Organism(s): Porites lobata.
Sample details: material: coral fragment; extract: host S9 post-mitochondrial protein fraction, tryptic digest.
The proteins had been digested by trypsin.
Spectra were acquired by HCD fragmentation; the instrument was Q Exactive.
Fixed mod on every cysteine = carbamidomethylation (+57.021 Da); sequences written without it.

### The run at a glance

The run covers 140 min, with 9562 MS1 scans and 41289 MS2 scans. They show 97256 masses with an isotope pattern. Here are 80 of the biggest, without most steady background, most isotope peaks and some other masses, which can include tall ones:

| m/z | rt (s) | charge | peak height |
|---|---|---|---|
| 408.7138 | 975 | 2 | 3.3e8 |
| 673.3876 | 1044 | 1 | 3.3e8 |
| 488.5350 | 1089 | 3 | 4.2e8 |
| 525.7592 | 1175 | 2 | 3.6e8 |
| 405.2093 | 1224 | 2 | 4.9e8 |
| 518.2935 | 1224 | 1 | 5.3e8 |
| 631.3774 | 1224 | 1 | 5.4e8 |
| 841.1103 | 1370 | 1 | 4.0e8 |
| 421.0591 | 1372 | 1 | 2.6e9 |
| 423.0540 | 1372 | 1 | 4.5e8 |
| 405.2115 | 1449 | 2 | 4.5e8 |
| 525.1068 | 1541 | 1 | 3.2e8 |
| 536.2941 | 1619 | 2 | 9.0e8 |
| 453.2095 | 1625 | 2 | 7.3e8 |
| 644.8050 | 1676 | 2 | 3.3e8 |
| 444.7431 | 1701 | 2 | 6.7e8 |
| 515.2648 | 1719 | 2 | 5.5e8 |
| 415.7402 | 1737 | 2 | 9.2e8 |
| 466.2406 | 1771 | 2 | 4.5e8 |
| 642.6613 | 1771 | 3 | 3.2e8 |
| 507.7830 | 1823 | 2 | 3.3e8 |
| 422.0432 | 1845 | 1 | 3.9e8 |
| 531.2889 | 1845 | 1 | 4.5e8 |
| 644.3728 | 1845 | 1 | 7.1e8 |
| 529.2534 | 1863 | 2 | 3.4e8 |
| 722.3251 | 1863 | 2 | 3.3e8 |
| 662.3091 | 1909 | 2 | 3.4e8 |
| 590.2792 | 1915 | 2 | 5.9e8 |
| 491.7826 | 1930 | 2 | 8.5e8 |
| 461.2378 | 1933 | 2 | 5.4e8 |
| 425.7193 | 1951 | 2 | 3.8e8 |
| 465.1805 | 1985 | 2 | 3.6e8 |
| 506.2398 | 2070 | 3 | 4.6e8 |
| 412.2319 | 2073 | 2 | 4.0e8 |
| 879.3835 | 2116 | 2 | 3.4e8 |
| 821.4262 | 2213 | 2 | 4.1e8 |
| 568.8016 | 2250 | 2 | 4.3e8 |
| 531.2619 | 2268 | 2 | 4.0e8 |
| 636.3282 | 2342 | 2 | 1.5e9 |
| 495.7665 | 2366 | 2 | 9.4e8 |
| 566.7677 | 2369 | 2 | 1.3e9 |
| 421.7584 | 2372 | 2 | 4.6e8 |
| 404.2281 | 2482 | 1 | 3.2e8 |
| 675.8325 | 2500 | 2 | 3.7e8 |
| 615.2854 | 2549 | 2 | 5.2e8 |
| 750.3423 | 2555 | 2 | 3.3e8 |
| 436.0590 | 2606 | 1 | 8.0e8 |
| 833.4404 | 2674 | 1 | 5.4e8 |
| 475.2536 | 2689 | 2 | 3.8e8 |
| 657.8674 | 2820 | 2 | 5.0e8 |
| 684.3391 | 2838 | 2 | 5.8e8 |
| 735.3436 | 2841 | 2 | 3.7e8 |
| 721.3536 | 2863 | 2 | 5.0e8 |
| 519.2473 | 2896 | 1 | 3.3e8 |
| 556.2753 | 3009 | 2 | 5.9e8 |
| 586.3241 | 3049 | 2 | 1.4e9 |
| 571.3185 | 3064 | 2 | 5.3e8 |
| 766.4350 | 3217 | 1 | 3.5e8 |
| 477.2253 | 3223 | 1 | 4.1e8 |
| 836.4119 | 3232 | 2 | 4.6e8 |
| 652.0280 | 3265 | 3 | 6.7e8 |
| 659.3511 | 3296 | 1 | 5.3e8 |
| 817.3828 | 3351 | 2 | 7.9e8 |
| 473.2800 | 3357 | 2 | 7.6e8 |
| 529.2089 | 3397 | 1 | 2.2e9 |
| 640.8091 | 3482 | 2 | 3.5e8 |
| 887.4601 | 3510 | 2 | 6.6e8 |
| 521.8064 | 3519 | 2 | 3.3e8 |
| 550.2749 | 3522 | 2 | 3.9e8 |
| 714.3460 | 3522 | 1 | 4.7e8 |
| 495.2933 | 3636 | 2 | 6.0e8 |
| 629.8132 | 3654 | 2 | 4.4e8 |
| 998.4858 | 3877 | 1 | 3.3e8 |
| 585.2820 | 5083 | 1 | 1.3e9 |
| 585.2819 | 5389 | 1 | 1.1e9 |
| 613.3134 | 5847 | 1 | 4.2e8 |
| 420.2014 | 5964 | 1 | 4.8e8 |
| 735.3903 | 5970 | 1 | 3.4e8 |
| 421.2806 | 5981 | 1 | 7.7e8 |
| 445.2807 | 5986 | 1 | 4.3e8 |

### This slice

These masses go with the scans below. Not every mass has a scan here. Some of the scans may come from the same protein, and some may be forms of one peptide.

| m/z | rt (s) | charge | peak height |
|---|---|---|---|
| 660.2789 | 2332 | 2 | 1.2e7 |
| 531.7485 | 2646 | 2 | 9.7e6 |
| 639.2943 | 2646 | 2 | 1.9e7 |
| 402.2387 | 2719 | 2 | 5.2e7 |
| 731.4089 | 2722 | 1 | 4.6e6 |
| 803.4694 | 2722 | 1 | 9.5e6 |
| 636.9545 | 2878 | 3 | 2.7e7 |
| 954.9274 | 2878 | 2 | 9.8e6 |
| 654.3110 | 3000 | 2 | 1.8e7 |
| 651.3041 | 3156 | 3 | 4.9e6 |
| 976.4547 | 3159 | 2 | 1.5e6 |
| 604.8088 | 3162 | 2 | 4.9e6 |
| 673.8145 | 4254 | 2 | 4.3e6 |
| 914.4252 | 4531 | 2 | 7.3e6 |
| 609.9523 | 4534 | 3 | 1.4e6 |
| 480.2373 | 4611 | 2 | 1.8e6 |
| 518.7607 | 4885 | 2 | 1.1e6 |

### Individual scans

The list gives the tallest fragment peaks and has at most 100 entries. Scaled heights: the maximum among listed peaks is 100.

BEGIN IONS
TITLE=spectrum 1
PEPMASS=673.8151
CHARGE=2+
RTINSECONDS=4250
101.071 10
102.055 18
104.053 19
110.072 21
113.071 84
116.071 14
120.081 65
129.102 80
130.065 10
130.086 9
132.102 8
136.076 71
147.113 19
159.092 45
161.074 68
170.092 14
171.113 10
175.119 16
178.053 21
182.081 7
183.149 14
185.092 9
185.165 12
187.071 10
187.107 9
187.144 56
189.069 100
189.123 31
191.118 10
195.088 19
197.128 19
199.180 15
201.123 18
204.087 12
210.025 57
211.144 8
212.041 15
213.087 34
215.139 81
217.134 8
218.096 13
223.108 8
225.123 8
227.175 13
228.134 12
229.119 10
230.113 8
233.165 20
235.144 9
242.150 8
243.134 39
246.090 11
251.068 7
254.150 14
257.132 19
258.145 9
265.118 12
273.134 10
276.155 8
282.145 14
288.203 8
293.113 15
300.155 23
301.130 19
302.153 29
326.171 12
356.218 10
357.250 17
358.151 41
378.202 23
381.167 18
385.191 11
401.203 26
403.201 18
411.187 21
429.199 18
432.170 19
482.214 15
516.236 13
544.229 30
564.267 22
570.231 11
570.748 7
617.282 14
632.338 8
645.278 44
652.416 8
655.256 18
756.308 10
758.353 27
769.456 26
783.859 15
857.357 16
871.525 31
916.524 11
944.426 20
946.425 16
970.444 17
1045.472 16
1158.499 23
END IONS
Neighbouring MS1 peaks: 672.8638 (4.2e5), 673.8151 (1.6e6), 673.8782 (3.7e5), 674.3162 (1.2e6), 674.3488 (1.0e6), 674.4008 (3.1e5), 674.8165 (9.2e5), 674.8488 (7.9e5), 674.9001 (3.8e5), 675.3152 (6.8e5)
Possible identities:
* GMLTWGHYPDLG (99%)
Source protein: Alpha-glucosidase (PLOB_00004535, A0ABN8N9R5)
Peak assignments: 189.123 (y2) | 401.203 (y4) | 564.267 (y5) | 758.353 (y7) | 944.426 (y8) | 1045.472 (y9) | 189.069 (b2) | 302.153 (b3) | 403.201 (b4) | 946.425 (b8) | 1158.499 (b10) | 171.113 (y2-H2O) | 385.191 (b4-H2O) | 570.748 (b10-H2O^2) | 161.074 (a2) | 326.171 (int. PDL) | 358.151 (int. GHY) | 381.167 (int. WGH) | 482.214 (int. TWGH) | 544.229 (int. WGHY) | 104.053 (immonium M) | 110.072 (immonium H) | 136.076 (immonium Y) | 159.092 (immonium W)

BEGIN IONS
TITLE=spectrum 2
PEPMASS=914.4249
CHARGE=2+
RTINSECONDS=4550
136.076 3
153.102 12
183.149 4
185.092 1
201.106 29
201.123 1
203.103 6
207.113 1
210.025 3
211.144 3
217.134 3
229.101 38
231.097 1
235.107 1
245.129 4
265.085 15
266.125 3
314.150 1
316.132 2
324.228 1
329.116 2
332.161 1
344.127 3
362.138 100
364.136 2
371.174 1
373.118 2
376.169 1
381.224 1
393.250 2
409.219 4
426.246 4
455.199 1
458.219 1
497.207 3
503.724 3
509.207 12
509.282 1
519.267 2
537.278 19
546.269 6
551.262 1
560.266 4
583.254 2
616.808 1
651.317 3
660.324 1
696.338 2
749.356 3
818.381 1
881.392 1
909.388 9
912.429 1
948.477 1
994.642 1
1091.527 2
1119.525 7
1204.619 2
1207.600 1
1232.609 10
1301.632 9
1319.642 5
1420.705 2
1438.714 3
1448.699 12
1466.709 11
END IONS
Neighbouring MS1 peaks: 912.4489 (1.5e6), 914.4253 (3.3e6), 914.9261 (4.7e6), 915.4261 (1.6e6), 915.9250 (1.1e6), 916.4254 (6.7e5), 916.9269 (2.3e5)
Possible identities:
* ASIHQPDCPLLSFPMD (99%)
Source protein: Alpha-glucosidase (PLOB_00004535, A0ABN8N9R5)
Peak assignments: 265.085 (y2) | 362.138 (y3) | 509.207 (y4) | 409.219 (b4) | 537.278 (b5) | 749.356 (b7) | 909.388 (b8) | 455.199 (b8^2) | 503.724 (b9^2) | 1119.525 (b10) | 560.266 (b10^2) | 1232.609 (b11) | 616.808 (b11^2) | 1319.642 (b12) | 660.324 (b12^2) | 1466.709 (b13) | 344.127 (y3-H2O) | 519.267 (b5-H2O) | 551.262 (b10-H2O^2) | 1301.632 (b12-H2O) | 651.317 (b12-H2O^2) | 1448.699 (b13-H2O) | 381.224 (a4) | 509.282 (a5) | 881.392 (a8) | 1091.527 (a10) | 1204.619 (a11) | 1438.714 (a13) | 183.149 (int. PL-CO) | 201.106 (int. PM-CO) | 201.123 (int. SI) | 207.113 (int. SF-CO) | 211.144 (int. PL) | 217.134 (int. FP-CO) | 229.101 (int. PM) | 235.107 (int. SF) | 245.129 (int. FP) | 266.125 (int. HQ) | 314.150 (int. SFP-H2O) | 324.228 (int. PLL) | 332.161 (int. SFP) | 371.174 (int. CPL) | 373.118 (int. PDC) | 376.169 (int. FPM) | 583.254 (int. PDCPL) | 696.338 (int. PDCPLL)

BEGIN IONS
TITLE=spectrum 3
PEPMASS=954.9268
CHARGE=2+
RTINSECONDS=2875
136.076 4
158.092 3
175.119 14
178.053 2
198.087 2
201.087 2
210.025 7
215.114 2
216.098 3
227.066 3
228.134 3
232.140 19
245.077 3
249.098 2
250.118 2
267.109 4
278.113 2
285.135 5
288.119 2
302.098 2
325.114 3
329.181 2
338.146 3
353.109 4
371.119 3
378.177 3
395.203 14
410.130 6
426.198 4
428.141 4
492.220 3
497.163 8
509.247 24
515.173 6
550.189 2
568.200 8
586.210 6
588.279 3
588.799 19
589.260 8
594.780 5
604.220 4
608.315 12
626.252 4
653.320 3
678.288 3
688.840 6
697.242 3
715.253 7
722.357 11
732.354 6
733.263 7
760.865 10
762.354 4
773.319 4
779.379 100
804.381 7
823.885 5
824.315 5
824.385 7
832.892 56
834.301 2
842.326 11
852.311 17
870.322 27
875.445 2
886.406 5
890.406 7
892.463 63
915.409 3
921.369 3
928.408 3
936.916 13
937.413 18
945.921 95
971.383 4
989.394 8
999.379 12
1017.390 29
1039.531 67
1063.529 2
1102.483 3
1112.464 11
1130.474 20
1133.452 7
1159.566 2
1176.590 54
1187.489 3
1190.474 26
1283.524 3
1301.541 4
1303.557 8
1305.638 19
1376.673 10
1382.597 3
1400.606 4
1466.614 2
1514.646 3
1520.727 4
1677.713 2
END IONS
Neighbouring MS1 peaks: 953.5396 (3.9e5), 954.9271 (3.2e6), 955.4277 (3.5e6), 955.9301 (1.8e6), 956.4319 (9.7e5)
Possible identities:
* EDGSGSAEHFIGNVNYGR (99%)
Source protein: Alpha-glucosidase (PLOB_00004535, A0ABN8N9R5)
Peak assignments: 175.119 (y1) | 232.140 (y2) | 395.203 (y3) | 509.247 (y4) | 608.315 (y5) | 722.357 (y6) | 779.379 (y7) | 892.463 (y8) | 1039.531 (y9) | 1176.590 (y10) | 588.799 (y10^2) | 1305.638 (y11) | 653.320 (y11^2) | 1376.673 (y12) | 688.840 (y12^2) | 732.354 (y13^2) | 1520.727 (y14) | 760.865 (y14^2) | 804.381 (y15^2) | 832.892 (y16^2) | 890.406 (y17^2) | 245.077 (b2) | 302.098 (b3) | 604.220 (b7) | 733.263 (b8) | 870.322 (b9) | 1017.390 (b10) | 1130.474 (b11) | 1187.489 (b12) | 1301.541 (b13) | 1400.606 (b14) | 1514.646 (b15) | 1677.713 (b16) | 158.092 (y1-NH3) | 215.114 (y2-NH3) | 378.177 (y3-NH3) | 492.220 (y4-NH3) | 762.354 (y7-NH3) | 875.445 (y8-NH3) | 1159.566 (y10-NH3) | 823.885 (y16-H2O^2) | 824.385 (y16-NH3^2) | 227.066 (b2-H2O) | 371.119 (b4-H2O) | 428.141 (b5-H2O) | 515.173 (b6-H2O) | 586.210 (b7-H2O) | 715.253 (b8-H2O) | 852.311 (b9-H2O) | 999.379 (b10-H2O) | 1112.464 (b11-H2O) | 1283.524 (b13-H2O) | 1382.597 (b14-H2O) | 842.326 (a9) | 989.394 (a10) | 1102.483 (a11) | 945.921 (precursor-H2O^2) | 198.087 (int. GSA-H2O) | 201.087 (int. AE) | 216.098 (int. GSA) | 249.098 (int. EH-H2O) | 250.118 (int. NY-CO) | 267.109 (int. EH) | 278.113 (int. NY) | 285.135 (int. HF) | 288.119 (int. SAE) | 338.146 (int. AEH) | 136.076 (immonium Y)

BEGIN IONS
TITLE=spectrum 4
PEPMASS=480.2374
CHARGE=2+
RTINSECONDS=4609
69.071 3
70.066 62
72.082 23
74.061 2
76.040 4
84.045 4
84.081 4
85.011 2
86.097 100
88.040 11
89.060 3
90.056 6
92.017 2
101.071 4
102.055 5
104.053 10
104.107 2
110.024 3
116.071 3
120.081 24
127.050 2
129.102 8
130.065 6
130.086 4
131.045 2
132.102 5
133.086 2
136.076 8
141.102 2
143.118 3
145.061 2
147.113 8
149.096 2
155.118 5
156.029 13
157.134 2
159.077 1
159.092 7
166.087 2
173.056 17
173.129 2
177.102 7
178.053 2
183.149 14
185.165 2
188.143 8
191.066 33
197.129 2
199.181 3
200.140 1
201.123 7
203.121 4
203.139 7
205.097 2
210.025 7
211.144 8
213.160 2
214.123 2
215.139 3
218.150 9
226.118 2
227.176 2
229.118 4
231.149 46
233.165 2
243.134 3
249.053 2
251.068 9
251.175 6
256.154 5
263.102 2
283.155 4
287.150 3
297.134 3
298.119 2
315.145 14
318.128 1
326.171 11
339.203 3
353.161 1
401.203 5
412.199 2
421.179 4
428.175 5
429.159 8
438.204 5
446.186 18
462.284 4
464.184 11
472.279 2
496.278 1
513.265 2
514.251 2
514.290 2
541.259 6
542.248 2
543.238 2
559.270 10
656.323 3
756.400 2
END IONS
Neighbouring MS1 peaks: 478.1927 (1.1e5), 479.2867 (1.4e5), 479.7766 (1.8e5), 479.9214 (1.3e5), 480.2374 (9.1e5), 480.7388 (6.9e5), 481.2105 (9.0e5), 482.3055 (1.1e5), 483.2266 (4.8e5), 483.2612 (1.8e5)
Possible identities:
* QWMIPIDG (99%)
Source protein: Alpha-glucosidase (PLOB_00004535, A0ABN8N9R5)
Peak assignments: 76.040 (y1) | 191.066 (y2) | 401.203 (y4) | 514.290 (y5) | 315.145 (b2) | 446.186 (b3) | 559.270 (b4) | 656.323 (b5) | 173.056 (y2-H2O) | 496.278 (y5-H2O) | 297.134 (b2-H2O) | 298.119 (b2-NH3) | 428.175 (b3-H2O) | 429.159 (b3-NH3) | 541.259 (b4-H2O) | 542.248 (b4-NH3) | 101.071 (a1) | 287.150 (a2) | 183.149 (int. IP-CO) | 201.123 (int. ID-CO) | 211.144 (int. IP) | 229.118 (int. ID) | 318.128 (int. WM) | 326.171 (int. PID) | 70.066 (immonium P) | 84.045 (immonium Q-NH3) | 86.097 (immonium L/I) | 88.040 (immonium D) | 104.053 (immonium M) | 159.092 (immonium W)

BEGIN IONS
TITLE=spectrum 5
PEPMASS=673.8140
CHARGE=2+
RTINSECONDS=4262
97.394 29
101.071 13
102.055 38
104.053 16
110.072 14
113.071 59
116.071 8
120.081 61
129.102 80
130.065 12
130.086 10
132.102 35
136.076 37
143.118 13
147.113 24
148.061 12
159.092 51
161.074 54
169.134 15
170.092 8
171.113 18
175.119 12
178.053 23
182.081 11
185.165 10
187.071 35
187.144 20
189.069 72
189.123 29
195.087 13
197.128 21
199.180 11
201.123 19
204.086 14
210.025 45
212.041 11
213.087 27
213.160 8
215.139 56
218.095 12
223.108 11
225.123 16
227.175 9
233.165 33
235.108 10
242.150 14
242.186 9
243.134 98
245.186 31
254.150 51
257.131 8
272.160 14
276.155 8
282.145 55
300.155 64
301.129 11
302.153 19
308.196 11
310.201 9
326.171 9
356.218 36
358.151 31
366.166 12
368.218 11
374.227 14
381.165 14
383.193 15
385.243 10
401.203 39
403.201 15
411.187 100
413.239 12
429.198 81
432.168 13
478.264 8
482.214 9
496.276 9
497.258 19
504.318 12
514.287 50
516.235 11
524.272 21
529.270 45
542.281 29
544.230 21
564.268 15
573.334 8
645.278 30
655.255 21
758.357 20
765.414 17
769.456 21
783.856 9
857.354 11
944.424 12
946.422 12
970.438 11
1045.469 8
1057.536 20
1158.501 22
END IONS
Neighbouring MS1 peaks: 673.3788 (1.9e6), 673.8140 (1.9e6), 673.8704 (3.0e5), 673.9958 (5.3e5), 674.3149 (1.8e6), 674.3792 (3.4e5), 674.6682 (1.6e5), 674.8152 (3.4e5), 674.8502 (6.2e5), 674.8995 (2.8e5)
Same precursor as scan 1 and at about the same time. The peaks in common include scan 1's b4, b8, b10, y2, y4, y5, y8 and y9.
Possible identities:
* GMLTWGHYPDLG (90%)
Source protein: Alpha-glucosidase (PLOB_00004535, A0ABN8N9R5)
Peak assignments: 189.123 (y2) | 401.203 (y4) | 564.268 (y5) | 944.424 (y8) | 1045.469 (y9) | 189.069 (b2) | 302.153 (b3) | 403.201 (b4) | 946.422 (b8) | 1158.501 (b10) | 171.113 (y2-H2O) | 383.193 (y4-H2O) | 161.074 (a2) | 104.053 (immonium M) | 110.072 (immonium H) | 136.076 (immonium Y) | 159.092 (immonium W)

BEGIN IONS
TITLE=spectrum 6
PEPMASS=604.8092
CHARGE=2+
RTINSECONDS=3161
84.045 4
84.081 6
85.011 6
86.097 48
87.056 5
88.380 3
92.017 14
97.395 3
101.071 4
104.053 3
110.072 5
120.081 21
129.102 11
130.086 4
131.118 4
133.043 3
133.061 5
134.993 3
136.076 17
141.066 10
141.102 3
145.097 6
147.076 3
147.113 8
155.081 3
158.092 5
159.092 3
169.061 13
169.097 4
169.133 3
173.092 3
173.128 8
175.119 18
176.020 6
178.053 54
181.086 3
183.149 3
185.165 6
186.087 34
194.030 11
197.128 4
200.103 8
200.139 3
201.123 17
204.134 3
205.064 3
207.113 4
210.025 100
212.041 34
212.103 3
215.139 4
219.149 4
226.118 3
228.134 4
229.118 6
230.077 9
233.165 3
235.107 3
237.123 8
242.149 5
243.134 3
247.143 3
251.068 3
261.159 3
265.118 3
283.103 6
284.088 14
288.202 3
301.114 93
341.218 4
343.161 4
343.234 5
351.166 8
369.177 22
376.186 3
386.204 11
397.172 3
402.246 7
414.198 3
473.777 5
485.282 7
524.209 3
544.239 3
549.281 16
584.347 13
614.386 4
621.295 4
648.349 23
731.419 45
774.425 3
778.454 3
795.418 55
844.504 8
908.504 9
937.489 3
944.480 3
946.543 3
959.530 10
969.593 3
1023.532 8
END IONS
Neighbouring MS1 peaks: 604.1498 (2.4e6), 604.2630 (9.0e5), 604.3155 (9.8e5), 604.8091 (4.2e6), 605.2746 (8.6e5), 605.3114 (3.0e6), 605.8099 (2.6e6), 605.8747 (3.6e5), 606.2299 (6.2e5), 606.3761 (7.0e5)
Possible identities:
* ANDIFVM[+15.9949]NIR (99%)
Source protein: Alpha-glucosidase (PLOB_00004535, A0ABN8N9R5)
Peak assignments: 175.119 (y1) | 288.202 (y2) | 402.246 (y3) | 549.281 (y4) | 648.349 (y5) | 795.418 (y6) | 908.504 (y7) | 1023.532 (y8) | 186.087 (b2) | 301.114 (b3) | 414.198 (b4) | 485.282 (y4-CH4SO) | 584.347 (y5-CH4SO) | 731.419 (y6-CH4SO) | 844.504 (y7-CH4SO) | 959.530 (y8-CH4SO) | 169.061 (b2-NH3) | 283.103 (b3-H2O) | 284.088 (b3-NH3) | 397.172 (b4-NH3) | 544.239 (b5-NH3) | 158.092 (a2) | 386.204 (a4) | 343.161 (int. NDI) | 376.186 (int. DIF) | 86.097 (immonium L/I) | 87.056 (immonium N) | 104.053 (immonium M) | 120.081 (immonium F)

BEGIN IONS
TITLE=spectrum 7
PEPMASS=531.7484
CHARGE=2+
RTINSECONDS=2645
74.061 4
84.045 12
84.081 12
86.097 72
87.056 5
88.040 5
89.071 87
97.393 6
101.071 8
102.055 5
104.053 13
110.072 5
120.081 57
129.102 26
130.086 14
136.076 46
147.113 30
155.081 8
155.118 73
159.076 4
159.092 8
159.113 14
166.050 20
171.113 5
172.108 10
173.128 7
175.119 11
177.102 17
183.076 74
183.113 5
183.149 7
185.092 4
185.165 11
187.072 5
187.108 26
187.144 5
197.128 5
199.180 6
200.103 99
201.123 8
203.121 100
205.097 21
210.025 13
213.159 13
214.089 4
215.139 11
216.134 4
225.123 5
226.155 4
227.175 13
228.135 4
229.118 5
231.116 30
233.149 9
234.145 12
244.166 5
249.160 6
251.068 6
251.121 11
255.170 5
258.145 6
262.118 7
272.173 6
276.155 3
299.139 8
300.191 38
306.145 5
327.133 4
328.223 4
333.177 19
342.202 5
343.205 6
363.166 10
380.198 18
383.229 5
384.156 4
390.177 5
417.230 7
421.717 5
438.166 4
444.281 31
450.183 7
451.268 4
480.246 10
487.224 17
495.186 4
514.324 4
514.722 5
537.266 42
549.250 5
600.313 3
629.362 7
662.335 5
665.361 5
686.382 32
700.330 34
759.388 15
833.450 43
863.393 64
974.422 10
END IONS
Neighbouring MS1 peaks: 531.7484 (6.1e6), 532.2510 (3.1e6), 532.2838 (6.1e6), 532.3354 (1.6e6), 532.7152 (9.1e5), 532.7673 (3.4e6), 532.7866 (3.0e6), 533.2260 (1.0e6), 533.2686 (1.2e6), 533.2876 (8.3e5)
Possible identities:
* AQYYGFGEK (99%)
Source protein: Alpha-glucosidase (PLOB_00004535, A0ABN8N9R5)
Peak assignments: 147.113 (y1) | 276.155 (y2) | 333.177 (y3) | 480.246 (y4) | 537.266 (y5) | 700.330 (y6) | 863.393 (y7) | 200.103 (b2) | 363.166 (b3) | 129.102 (y1-H2O) | 130.086 (y1-NH3) | 258.145 (y2-H2O) | 974.422 (y8-NH3) | 487.224 (y8-H2O^2) | 183.076 (b2-NH3) | 172.108 (a2) | 262.118 (int. GFG) | 384.156 (int. YYG) | 84.045 (immonium E-H2O) | 84.081 (immonium K-NH3) | 101.071 (immonium Q) | 102.055 (immonium E) | 120.081 (immonium F) | 136.076 (immonium Y)

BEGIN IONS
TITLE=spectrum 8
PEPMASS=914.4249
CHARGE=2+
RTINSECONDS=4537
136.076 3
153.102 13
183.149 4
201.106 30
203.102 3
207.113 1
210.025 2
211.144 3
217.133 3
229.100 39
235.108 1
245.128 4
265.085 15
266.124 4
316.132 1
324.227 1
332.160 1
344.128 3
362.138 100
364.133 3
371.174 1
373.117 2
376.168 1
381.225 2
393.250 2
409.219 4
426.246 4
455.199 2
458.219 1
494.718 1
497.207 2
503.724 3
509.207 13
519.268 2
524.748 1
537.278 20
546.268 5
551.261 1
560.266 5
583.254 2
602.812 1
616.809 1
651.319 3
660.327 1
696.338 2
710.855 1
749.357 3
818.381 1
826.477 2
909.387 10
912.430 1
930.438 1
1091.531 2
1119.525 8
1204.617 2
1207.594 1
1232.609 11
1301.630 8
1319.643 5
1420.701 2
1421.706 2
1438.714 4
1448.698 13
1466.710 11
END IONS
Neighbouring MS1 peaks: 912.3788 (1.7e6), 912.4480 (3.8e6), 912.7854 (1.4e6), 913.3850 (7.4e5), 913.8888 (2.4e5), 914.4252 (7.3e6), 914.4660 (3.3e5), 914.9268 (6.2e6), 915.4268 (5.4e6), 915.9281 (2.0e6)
The same precursor as scan 2 and at about the same time. Recurring here: scan 2's b11, b11^2, b12, b12^2, b13, y2, y3 and y4.
Possible identities:
* ASIHQPDCPLLSFPMD (99%)
Source protein: Alpha-glucosidase (PLOB_00004535, A0ABN8N9R5)
Peak assignments: 265.085 (y2) | 362.138 (y3) | 509.207 (y4) | 409.219 (b4) | 537.278 (b5) | 749.357 (b7) | 909.387 (b8) | 455.199 (b8^2) | 503.724 (b9^2) | 1119.525 (b10) | 560.266 (b10^2) | 1232.609 (b11) | 616.809 (b11^2) | 1319.643 (b12) | 660.327 (b12^2) | 1466.710 (b13) | 344.128 (y3-H2O) | 519.268 (b5-H2O) | 494.718 (b9-H2O^2) | 551.261 (b10-H2O^2) | 1301.630 (b12-H2O) | 651.319 (b12-H2O^2) | 1448.698 (b13-H2O) | 381.225 (a4) | 1091.531 (a10) | 1204.617 (a11) | 1438.714 (a13) | 183.149 (int. PL-CO) | 201.106 (int. PM-CO) | 207.113 (int. SF-CO) | 211.144 (int. PL) | 217.133 (int. FP-CO) | 229.100 (int. PM) | 235.108 (int. SF) | 245.128 (int. FP) | 266.124 (int. HQ) | 324.227 (int. PLL) | 332.160 (int. SFP) | 371.174 (int. CPL) | 373.117 (int. PDC) | 376.168 (int. FPM) | 583.254 (int. PDCPL) | 696.338 (int. PDCPLL)

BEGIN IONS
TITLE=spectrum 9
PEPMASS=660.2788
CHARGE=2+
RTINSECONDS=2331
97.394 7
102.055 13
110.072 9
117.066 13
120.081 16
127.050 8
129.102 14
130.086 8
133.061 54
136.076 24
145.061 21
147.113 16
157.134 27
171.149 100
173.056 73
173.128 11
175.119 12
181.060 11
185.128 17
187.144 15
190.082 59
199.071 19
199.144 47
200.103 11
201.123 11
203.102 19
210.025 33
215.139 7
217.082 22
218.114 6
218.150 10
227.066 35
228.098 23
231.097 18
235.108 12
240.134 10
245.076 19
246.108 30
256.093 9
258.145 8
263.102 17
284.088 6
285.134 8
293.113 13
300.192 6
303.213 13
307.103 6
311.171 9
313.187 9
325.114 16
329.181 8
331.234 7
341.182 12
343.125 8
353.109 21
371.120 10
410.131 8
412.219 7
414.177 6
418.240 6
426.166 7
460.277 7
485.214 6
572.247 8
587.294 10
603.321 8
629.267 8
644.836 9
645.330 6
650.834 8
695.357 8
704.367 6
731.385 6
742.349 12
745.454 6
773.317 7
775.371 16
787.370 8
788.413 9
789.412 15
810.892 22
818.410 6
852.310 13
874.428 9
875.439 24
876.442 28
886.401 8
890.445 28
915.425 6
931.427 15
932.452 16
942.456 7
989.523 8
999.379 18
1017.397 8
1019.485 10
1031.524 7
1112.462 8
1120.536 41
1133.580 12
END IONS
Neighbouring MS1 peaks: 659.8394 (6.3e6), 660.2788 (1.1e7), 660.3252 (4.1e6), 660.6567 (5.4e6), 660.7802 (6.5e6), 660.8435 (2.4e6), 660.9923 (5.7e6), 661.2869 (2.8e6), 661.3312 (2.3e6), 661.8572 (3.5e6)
Against scan 3, this peptide measures about 589.30 Da lighter. Shared peaks include that scan's b2 and b10. Moved by the same mass: that scan's y6 to 133.061 (y1 here), y7 to 190.082 (y2 here), y10 to 587.294 (y5 here), y12 to 787.370 (y7 here), y14 to 931.427 (y9 here).
Possible identities:
* EDGSGSAEHFIGN (99%)
Source protein: Alpha-glucosidase (PLOB_00004535, A0ABN8N9R5)
Peak assignments: 133.061 (y1) | 190.082 (y2) | 587.294 (y5) | 787.370 (y7) | 931.427 (y9) | 245.076 (b2) | 1017.397 (b10) | 173.056 (y2-NH3) | 227.066 (b2-H2O) | 284.088 (b3-H2O) | 371.120 (b4-H2O) | 852.310 (b9-H2O) | 999.379 (b10-H2O) | 1112.462 (b11-H2O) | 102.055 (a1) | 217.082 (a2) | 414.177 (int. EHF) | 485.214 (int. AEHF) | 110.072 (immonium H) | 120.081 (immonium F)

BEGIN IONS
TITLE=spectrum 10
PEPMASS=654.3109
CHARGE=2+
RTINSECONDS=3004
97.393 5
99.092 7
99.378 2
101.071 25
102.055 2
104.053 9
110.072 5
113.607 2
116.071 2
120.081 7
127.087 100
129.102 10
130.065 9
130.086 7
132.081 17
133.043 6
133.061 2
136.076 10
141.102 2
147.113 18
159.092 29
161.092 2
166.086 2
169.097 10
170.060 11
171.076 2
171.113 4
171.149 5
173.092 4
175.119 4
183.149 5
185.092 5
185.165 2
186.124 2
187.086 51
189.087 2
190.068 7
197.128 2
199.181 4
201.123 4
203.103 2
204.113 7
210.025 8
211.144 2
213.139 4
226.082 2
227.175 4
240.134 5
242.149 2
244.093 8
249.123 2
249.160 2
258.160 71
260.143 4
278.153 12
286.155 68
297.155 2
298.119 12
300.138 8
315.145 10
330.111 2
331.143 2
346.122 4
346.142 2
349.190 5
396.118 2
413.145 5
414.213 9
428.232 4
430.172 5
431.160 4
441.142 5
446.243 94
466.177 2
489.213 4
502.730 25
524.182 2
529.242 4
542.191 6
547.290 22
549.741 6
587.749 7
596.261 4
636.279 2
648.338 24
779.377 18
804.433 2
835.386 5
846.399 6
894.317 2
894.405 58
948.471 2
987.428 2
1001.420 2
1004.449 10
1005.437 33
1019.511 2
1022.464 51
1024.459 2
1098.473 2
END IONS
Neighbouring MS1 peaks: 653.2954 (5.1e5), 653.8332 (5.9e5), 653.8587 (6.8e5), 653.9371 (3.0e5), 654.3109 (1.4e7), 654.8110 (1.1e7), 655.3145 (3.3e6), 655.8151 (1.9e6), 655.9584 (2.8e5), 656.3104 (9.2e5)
Possible identities:
* VWQDMTTPAMK (99%)
Source protein: Alpha-glucosidase (PLOB_00004535, A0ABN8N9R5)
Peak assignments: 147.113 (y1) | 278.153 (y2) | 349.190 (y3) | 446.243 (y4) | 547.290 (y5) | 648.338 (y6) | 779.377 (y7) | 894.405 (y8) | 1022.464 (y9) | 286.155 (b2) | 414.213 (b3) | 529.242 (b4) | 129.102 (y1-H2O) | 130.086 (y1-NH3) | 260.143 (y2-H2O) | 428.232 (y4-H2O) | 1004.449 (y9-H2O) | 1005.437 (y9-NH3) | 502.730 (y9-H2O^2) | 596.261 (y10-NH3^2) | 258.160 (a2) | 141.102 (int. PA-CO) | 169.097 (int. PA) | 185.092 (int. TT-H2O) | 203.103 (int. TT) | 244.093 (int. QD) | 300.138 (int. PAM) | 315.145 (int. WQ) | 430.172 (int. WQD) | 101.071 (immonium Q) | 104.053 (immonium M) | 159.092 (immonium W)

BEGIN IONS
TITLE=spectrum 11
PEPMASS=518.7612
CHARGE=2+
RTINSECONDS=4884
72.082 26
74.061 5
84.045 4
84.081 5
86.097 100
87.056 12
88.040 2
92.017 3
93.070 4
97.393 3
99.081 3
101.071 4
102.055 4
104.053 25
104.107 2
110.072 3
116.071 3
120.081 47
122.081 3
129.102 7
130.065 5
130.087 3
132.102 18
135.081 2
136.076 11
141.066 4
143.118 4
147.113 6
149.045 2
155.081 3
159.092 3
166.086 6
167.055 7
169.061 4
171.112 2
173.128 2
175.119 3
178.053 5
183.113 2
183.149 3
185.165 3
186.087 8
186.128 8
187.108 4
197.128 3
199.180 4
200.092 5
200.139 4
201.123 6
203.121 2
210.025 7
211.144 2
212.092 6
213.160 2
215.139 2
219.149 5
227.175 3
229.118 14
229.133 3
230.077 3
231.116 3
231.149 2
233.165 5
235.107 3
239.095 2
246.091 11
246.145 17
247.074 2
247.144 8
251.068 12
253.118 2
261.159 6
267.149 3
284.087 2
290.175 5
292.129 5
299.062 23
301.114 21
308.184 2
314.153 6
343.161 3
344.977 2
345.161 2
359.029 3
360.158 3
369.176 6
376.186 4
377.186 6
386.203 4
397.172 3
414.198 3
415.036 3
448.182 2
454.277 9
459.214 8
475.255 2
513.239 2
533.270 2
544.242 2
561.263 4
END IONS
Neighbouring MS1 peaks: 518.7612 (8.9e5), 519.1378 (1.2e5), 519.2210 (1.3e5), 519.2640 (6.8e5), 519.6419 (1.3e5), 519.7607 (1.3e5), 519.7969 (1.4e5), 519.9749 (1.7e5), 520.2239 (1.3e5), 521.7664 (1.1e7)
Against scan 6, the neutral mass is about 172.10 Da lighter. The peaks in common include scan 6's b2, b3 and b4. Shifted by that mass: that scan's y4 to 377.186 (y3 here).
Possible identities:
* ANDIFVMNI (99%)
Source protein: Alpha-glucosidase (PLOB_00004535, A0ABN8N9R5)
Peak assignments: 132.102 (y1) | 246.145 (y2) | 377.186 (y3) | 186.087 (b2) | 301.114 (b3) | 414.198 (b4) | 561.263 (b5) | 229.118 (y2-NH3) | 360.158 (y3-NH3) | 169.061 (b2-NH3) | 284.087 (b3-NH3) | 397.172 (b4-NH3) | 544.242 (b5-NH3) | 386.203 (a4) | 533.270 (a5) | 203.121 (int. VM-CO) | 219.149 (int. FV-CO) | 230.077 (int. ND) | 231.116 (int. VM) | 233.165 (int. IF-CO) | 246.091 (int. MN) | 247.144 (int. FV) | 261.159 (int. IF) | 343.161 (int. NDI) | 345.161 (int. VMN) | 376.186 (int. DIF) | 475.255 (int. DIFV) | 72.082 (immonium V) | 86.097 (immonium L/I) | 87.056 (immonium N) | 88.040 (immonium D) | 104.053 (immonium M) | 120.081 (immonium F)

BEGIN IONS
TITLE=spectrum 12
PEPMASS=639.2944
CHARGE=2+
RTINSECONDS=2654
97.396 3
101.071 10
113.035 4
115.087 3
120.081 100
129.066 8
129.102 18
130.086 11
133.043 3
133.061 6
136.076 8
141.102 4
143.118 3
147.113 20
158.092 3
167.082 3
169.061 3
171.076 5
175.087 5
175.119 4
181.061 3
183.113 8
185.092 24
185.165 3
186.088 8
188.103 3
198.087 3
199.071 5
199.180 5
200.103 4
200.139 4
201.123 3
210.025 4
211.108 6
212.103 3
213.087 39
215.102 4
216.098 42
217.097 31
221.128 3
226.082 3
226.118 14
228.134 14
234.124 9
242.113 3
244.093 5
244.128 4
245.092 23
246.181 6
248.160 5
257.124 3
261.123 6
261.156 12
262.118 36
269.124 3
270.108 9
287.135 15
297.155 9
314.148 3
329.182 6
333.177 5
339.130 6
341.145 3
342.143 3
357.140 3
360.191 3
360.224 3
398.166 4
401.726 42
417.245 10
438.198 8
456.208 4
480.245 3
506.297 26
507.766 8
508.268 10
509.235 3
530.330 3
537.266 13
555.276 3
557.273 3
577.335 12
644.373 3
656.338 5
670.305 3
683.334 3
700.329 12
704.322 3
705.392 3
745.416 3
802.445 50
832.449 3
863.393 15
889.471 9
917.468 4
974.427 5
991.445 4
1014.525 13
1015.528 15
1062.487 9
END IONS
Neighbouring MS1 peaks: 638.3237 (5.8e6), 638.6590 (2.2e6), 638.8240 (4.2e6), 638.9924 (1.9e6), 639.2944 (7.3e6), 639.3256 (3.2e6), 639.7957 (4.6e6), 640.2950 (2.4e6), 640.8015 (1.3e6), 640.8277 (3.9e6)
Compared with scan 7, this peptide measures about 215.09 Da heavier. The two peak together, so the shorter may have broken off the longer in the ion source. The peaks in common include scan 7's y1, y3, y4, y5, y6 and y7.
Possible identities:
* TNAQYYGFGEK (99%)
Source protein: Alpha-glucosidase (PLOB_00004535, A0ABN8N9R5)
Peak assignments: 147.113 (y1) | 333.177 (y3) | 480.245 (y4) | 537.266 (y5) | 700.329 (y6) | 863.393 (y7) | 991.445 (y8) | 1062.487 (y9) | 216.098 (b2) | 287.135 (b3) | 129.102 (y1-H2O) | 130.086 (y1-NH3) | 974.427 (y8-NH3) | 198.087 (b2-H2O) | 199.071 (b2-NH3) | 269.124 (b3-H2O) | 270.108 (b3-NH3) | 398.166 (b4-NH3) | 188.103 (a2) | 262.118 (int. GFG) | 314.148 (int. NAQ) | 101.071 (immonium Q) | 120.081 (immonium F) | 136.076 (immonium Y)

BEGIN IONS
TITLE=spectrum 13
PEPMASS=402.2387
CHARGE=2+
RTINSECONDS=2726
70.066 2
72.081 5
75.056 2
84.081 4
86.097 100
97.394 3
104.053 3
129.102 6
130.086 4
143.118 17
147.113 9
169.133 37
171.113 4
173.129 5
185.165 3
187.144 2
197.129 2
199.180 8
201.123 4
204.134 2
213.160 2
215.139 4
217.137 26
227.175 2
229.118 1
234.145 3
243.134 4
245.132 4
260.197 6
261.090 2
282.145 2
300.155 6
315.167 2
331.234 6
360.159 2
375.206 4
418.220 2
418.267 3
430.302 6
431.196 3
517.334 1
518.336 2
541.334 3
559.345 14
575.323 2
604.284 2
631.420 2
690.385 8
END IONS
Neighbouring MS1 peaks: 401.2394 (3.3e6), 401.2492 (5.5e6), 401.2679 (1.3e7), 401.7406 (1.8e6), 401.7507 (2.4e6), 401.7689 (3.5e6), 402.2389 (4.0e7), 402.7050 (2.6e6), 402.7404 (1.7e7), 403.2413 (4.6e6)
Possible identities:
* LMEVALK (99%)
Source protein: Alpha-glucosidase (PLOB_00004535, A0ABN8N9R5)
Peak assignments: 147.113 (y1) | 260.197 (y2) | 331.234 (y3) | 430.302 (y4) | 559.345 (y5) | 690.385 (y6) | 245.132 (b2) | 129.102 (y1-H2O) | 130.086 (y1-NH3) | 541.334 (y5-H2O) | 217.137 (a2) | 143.118 (int. VA-CO) | 171.113 (int. VA) | 201.123 (int. EV-CO) | 229.118 (int. EV) | 261.090 (int. ME) | 282.145 (int. EVA-H2O) | 300.155 (int. EVA) | 360.159 (int. MEV) | 431.196 (int. MEVA) | 72.081 (immonium V) | 84.081 (immonium K-NH3) | 86.097 (immonium L/I) | 104.053 (immonium M)

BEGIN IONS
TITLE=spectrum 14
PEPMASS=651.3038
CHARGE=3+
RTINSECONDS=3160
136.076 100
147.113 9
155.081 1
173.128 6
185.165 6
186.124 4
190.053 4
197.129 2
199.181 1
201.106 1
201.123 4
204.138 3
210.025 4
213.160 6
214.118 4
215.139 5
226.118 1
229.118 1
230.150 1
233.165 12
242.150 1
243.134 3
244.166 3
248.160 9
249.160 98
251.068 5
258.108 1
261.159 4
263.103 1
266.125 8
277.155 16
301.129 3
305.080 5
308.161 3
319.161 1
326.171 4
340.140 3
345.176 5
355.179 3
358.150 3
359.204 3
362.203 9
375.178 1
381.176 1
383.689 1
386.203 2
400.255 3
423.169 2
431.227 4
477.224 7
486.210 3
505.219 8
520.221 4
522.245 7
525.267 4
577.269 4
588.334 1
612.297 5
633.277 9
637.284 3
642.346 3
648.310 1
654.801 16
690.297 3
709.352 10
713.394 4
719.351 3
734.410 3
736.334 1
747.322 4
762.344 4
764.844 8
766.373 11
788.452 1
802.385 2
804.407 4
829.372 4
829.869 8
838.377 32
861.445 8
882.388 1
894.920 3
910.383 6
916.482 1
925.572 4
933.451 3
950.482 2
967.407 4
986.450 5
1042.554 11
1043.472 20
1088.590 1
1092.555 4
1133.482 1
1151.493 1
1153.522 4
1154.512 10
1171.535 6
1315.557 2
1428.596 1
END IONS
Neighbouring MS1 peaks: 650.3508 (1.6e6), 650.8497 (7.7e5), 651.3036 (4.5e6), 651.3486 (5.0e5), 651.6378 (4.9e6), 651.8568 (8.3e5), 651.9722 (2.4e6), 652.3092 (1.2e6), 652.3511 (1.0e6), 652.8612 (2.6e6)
Possible identities:
* YIFGYHQGGYGPSYNTK (99%)
Source protein: Alpha-glucosidase (PLOB_00004535, A0ABN8N9R5)
Peak assignments: 147.113 (y1) | 248.160 (y2) | 362.203 (y3) | 525.267 (y4) | 612.297 (y5) | 709.352 (y6) | 355.179 (y6^2) | 766.373 (y7) | 383.689 (y7^2) | 986.450 (y9) | 1043.472 (y10) | 522.245 (y10^2) | 1171.535 (y11) | 654.801 (y12^2) | 736.334 (y13^2) | 764.844 (y14^2) | 838.377 (y15^2) | 894.920 (y16^2) | 277.155 (b2) | 230.150 (y2-H2O) | 345.176 (y3-NH3) | 375.178 (y7-NH3^2) | 1153.522 (y11-H2O) | 1154.512 (y11-NH3) | 577.269 (y11-H2O^2) | 829.372 (y15-H2O^2) | 829.869 (y15-NH3^2) | 249.160 (a2) | 155.081 (int. GP) | 233.165 (int. IF-CO) | 261.159 (int. IF) | 266.125 (int. HQ) | 301.129 (int. YH) | 358.150 (int. GYH) | 486.210 (int. GYHQ) | 505.219 (int. FGYH) | 136.076 (immonium Y)

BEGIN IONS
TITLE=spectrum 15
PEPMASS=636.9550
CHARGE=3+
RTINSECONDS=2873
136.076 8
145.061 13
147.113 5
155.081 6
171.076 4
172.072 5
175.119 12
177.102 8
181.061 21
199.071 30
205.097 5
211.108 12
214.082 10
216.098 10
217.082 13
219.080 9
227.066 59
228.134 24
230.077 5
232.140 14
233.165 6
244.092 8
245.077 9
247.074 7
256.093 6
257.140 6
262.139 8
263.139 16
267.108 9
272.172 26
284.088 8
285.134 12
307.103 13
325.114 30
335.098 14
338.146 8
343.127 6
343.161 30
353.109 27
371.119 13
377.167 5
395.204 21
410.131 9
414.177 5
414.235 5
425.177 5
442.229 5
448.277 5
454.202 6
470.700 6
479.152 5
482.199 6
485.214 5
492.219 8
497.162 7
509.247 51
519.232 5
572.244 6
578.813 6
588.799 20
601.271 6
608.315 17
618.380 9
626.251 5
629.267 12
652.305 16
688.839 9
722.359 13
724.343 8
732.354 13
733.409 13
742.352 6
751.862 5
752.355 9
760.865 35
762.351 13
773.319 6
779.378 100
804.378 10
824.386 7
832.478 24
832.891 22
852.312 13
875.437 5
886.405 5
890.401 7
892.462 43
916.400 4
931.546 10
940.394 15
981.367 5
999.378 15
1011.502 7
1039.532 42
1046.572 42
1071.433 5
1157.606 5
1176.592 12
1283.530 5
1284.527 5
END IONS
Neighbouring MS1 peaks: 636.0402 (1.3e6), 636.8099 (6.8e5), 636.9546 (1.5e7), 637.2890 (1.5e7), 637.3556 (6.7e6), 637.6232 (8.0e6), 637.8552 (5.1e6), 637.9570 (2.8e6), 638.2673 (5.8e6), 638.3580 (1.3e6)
The same neutral mass as scan 3, in a different charge state and at about the same time. Recurring here: scan 3's y10, y10^2, y12^2, y13^2, y14^2, y15^2, y16^2 and y17^2.
Possible identities:
* EDGSGSAEHFIGNVNYGR (99%)
Source protein: Alpha-glucosidase (PLOB_00004535, A0ABN8N9R5)
Peak assignments: 175.119 (y1) | 232.140 (y2) | 395.204 (y3) | 509.247 (y4) | 608.315 (y5) | 722.359 (y6) | 779.378 (y7) | 892.462 (y8) | 1039.532 (y9) | 1176.592 (y10) | 588.799 (y10^2) | 688.839 (y12^2) | 732.354 (y13^2) | 760.865 (y14^2) | 804.378 (y15^2) | 832.891 (y16^2) | 890.401 (y17^2) | 245.077 (b2) | 492.219 (y4-NH3) | 762.351 (y7-NH3) | 875.437 (y8-NH3) | 751.862 (y14-H2O^2) | 752.355 (y14-NH3^2) | 824.386 (y16-NH3^2) | 227.066 (b2-H2O) | 284.088 (b3-H2O) | 371.119 (b4-H2O) | 852.312 (b9-H2O) | 999.378 (b10-H2O) | 1283.530 (b13-H2O) | 217.082 (a2) | 145.061 (int. GS) | 172.072 (int. GN) | 216.098 (int. GSA) | 257.140 (int. HF-CO) | 267.108 (int. EH) | 285.134 (int. HF) | 338.146 (int. AEH) | 414.177 (int. EHF) | 425.177 (int. SAEH) | 485.214 (int. AEHF) | 136.076 (immonium Y) | 1284.527 (b13-H2O+i)
Likely co-fragmented peptide: VQDVVDGITTVK (2+, m/z 637.35): 147.113 (y1) | 228.134 (b2) | 343.161 (b3) | 442.229 (b4) | 448.277 (y4) | 618.380 (y6) | 733.409 (y7) | 832.478 (y8) | 931.546 (y9) | 1046.572 (y10)

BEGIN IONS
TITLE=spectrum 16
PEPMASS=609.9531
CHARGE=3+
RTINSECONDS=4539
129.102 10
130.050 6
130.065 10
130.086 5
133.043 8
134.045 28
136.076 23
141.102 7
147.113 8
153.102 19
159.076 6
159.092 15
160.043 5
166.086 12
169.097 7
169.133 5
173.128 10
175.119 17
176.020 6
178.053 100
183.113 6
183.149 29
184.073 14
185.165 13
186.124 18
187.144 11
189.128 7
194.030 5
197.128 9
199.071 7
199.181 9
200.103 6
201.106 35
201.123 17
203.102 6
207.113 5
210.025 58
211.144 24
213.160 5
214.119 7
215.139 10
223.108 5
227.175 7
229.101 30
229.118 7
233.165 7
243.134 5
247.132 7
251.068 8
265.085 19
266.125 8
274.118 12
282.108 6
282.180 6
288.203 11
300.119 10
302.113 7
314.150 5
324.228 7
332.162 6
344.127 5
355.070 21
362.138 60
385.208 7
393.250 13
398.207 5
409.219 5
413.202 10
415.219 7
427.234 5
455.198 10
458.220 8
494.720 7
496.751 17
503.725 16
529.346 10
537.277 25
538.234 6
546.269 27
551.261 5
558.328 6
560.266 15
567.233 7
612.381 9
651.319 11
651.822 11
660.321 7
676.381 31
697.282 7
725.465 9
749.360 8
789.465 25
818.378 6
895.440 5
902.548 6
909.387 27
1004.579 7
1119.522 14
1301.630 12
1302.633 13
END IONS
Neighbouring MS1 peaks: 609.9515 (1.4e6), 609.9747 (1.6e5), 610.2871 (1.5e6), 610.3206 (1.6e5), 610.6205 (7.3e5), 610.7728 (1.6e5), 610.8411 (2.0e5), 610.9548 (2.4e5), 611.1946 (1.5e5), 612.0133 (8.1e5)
The same neutral mass as scan 2, at another charge and at about the same time. Shared peaks include scan 2's b8, b8^2, b9^2, b10, b10^2, b12^2, y2 and y3.
Possible identities:
* ASIHQPDCPLLSFPMD (99%)
Source protein: Alpha-glucosidase (PLOB_00004535, A0ABN8N9R5)
Peak assignments: 134.045 (y1) | 265.085 (y2) | 362.138 (y3) | 159.076 (b2) | 409.219 (b4) | 537.277 (b5) | 749.360 (b7) | 909.387 (b8) | 455.198 (b8^2) | 503.725 (b9^2) | 1119.522 (b10) | 560.266 (b10^2) | 660.321 (b12^2) | 344.127 (y3-H2O) | 494.720 (b9-H2O^2) | 551.261 (b10-H2O^2) | 1301.630 (b12-H2O) | 651.319 (b12-H2O^2) | 314.150 (int. SFP-H2O) | 324.228 (int. PLL) | 332.162 (int. SFP) | 558.328 (int. PLLSF) | 133.043 (immonium C(cam)) | 651.822 (b12-H2O^2+i) | 1302.633 (b12-H2O+i)

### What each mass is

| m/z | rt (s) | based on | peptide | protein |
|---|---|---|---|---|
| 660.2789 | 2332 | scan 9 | EDGSGSAEHFIGN | Alpha-glucosidase (A0ABN8N9R5) |
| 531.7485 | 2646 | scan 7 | AQYYGFGEK | Alpha-glucosidase (A0ABN8N9R5) |
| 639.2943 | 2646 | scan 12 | TNAQYYGFGEK | Alpha-glucosidase (A0ABN8N9R5) |
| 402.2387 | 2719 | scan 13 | LMEVALK | Alpha-glucosidase (A0ABN8N9R5) |
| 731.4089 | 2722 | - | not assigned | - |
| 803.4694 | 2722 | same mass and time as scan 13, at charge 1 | LMEVALK | Alpha-glucosidase (A0ABN8N9R5) |
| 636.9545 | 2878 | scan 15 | EDGSGSAEHFIGNVNYGR | Alpha-glucosidase (A0ABN8N9R5) |
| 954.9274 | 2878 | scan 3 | EDGSGSAEHFIGNVNYGR | Alpha-glucosidase (A0ABN8N9R5) |
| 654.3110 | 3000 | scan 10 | VWQDMTTPAMK | Alpha-glucosidase (A0ABN8N9R5) |
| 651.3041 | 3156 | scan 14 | YIFGYHQGGYGPSYNTK | Alpha-glucosidase (A0ABN8N9R5) |
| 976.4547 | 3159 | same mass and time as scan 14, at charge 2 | YIFGYHQGGYGPSYNTK | Alpha-glucosidase (A0ABN8N9R5) |
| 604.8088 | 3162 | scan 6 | ANDIFVM[+15.9949]NIR | Alpha-glucosidase (A0ABN8N9R5) |
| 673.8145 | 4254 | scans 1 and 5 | GMLTWGHYPDLG | Alpha-glucosidase (A0ABN8N9R5) |
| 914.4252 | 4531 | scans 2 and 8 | ASIHQPDCPLLSFPMD | Alpha-glucosidase (A0ABN8N9R5) |
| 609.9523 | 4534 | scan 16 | ASIHQPDCPLLSFPMD | Alpha-glucosidase (A0ABN8N9R5) |
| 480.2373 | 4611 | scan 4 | QWMIPIDG | Alpha-glucosidase (A0ABN8N9R5) |
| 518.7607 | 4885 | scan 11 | ANDIFVMNI | Alpha-glucosidase (A0ABN8N9R5) |

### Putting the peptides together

- Scans 1, 2, 3, 4, 5, 6, 7, 8, 9, 10, 11, 12, 13, 14, 15 and 16: 12 peptides of Alpha-glucosidase (PLOB_00004535, A0ABN8N9R5). These scans cover residues 155-165, 310-326, 329-335, 338-345, 412-451 and 474-500 of its 953 residues.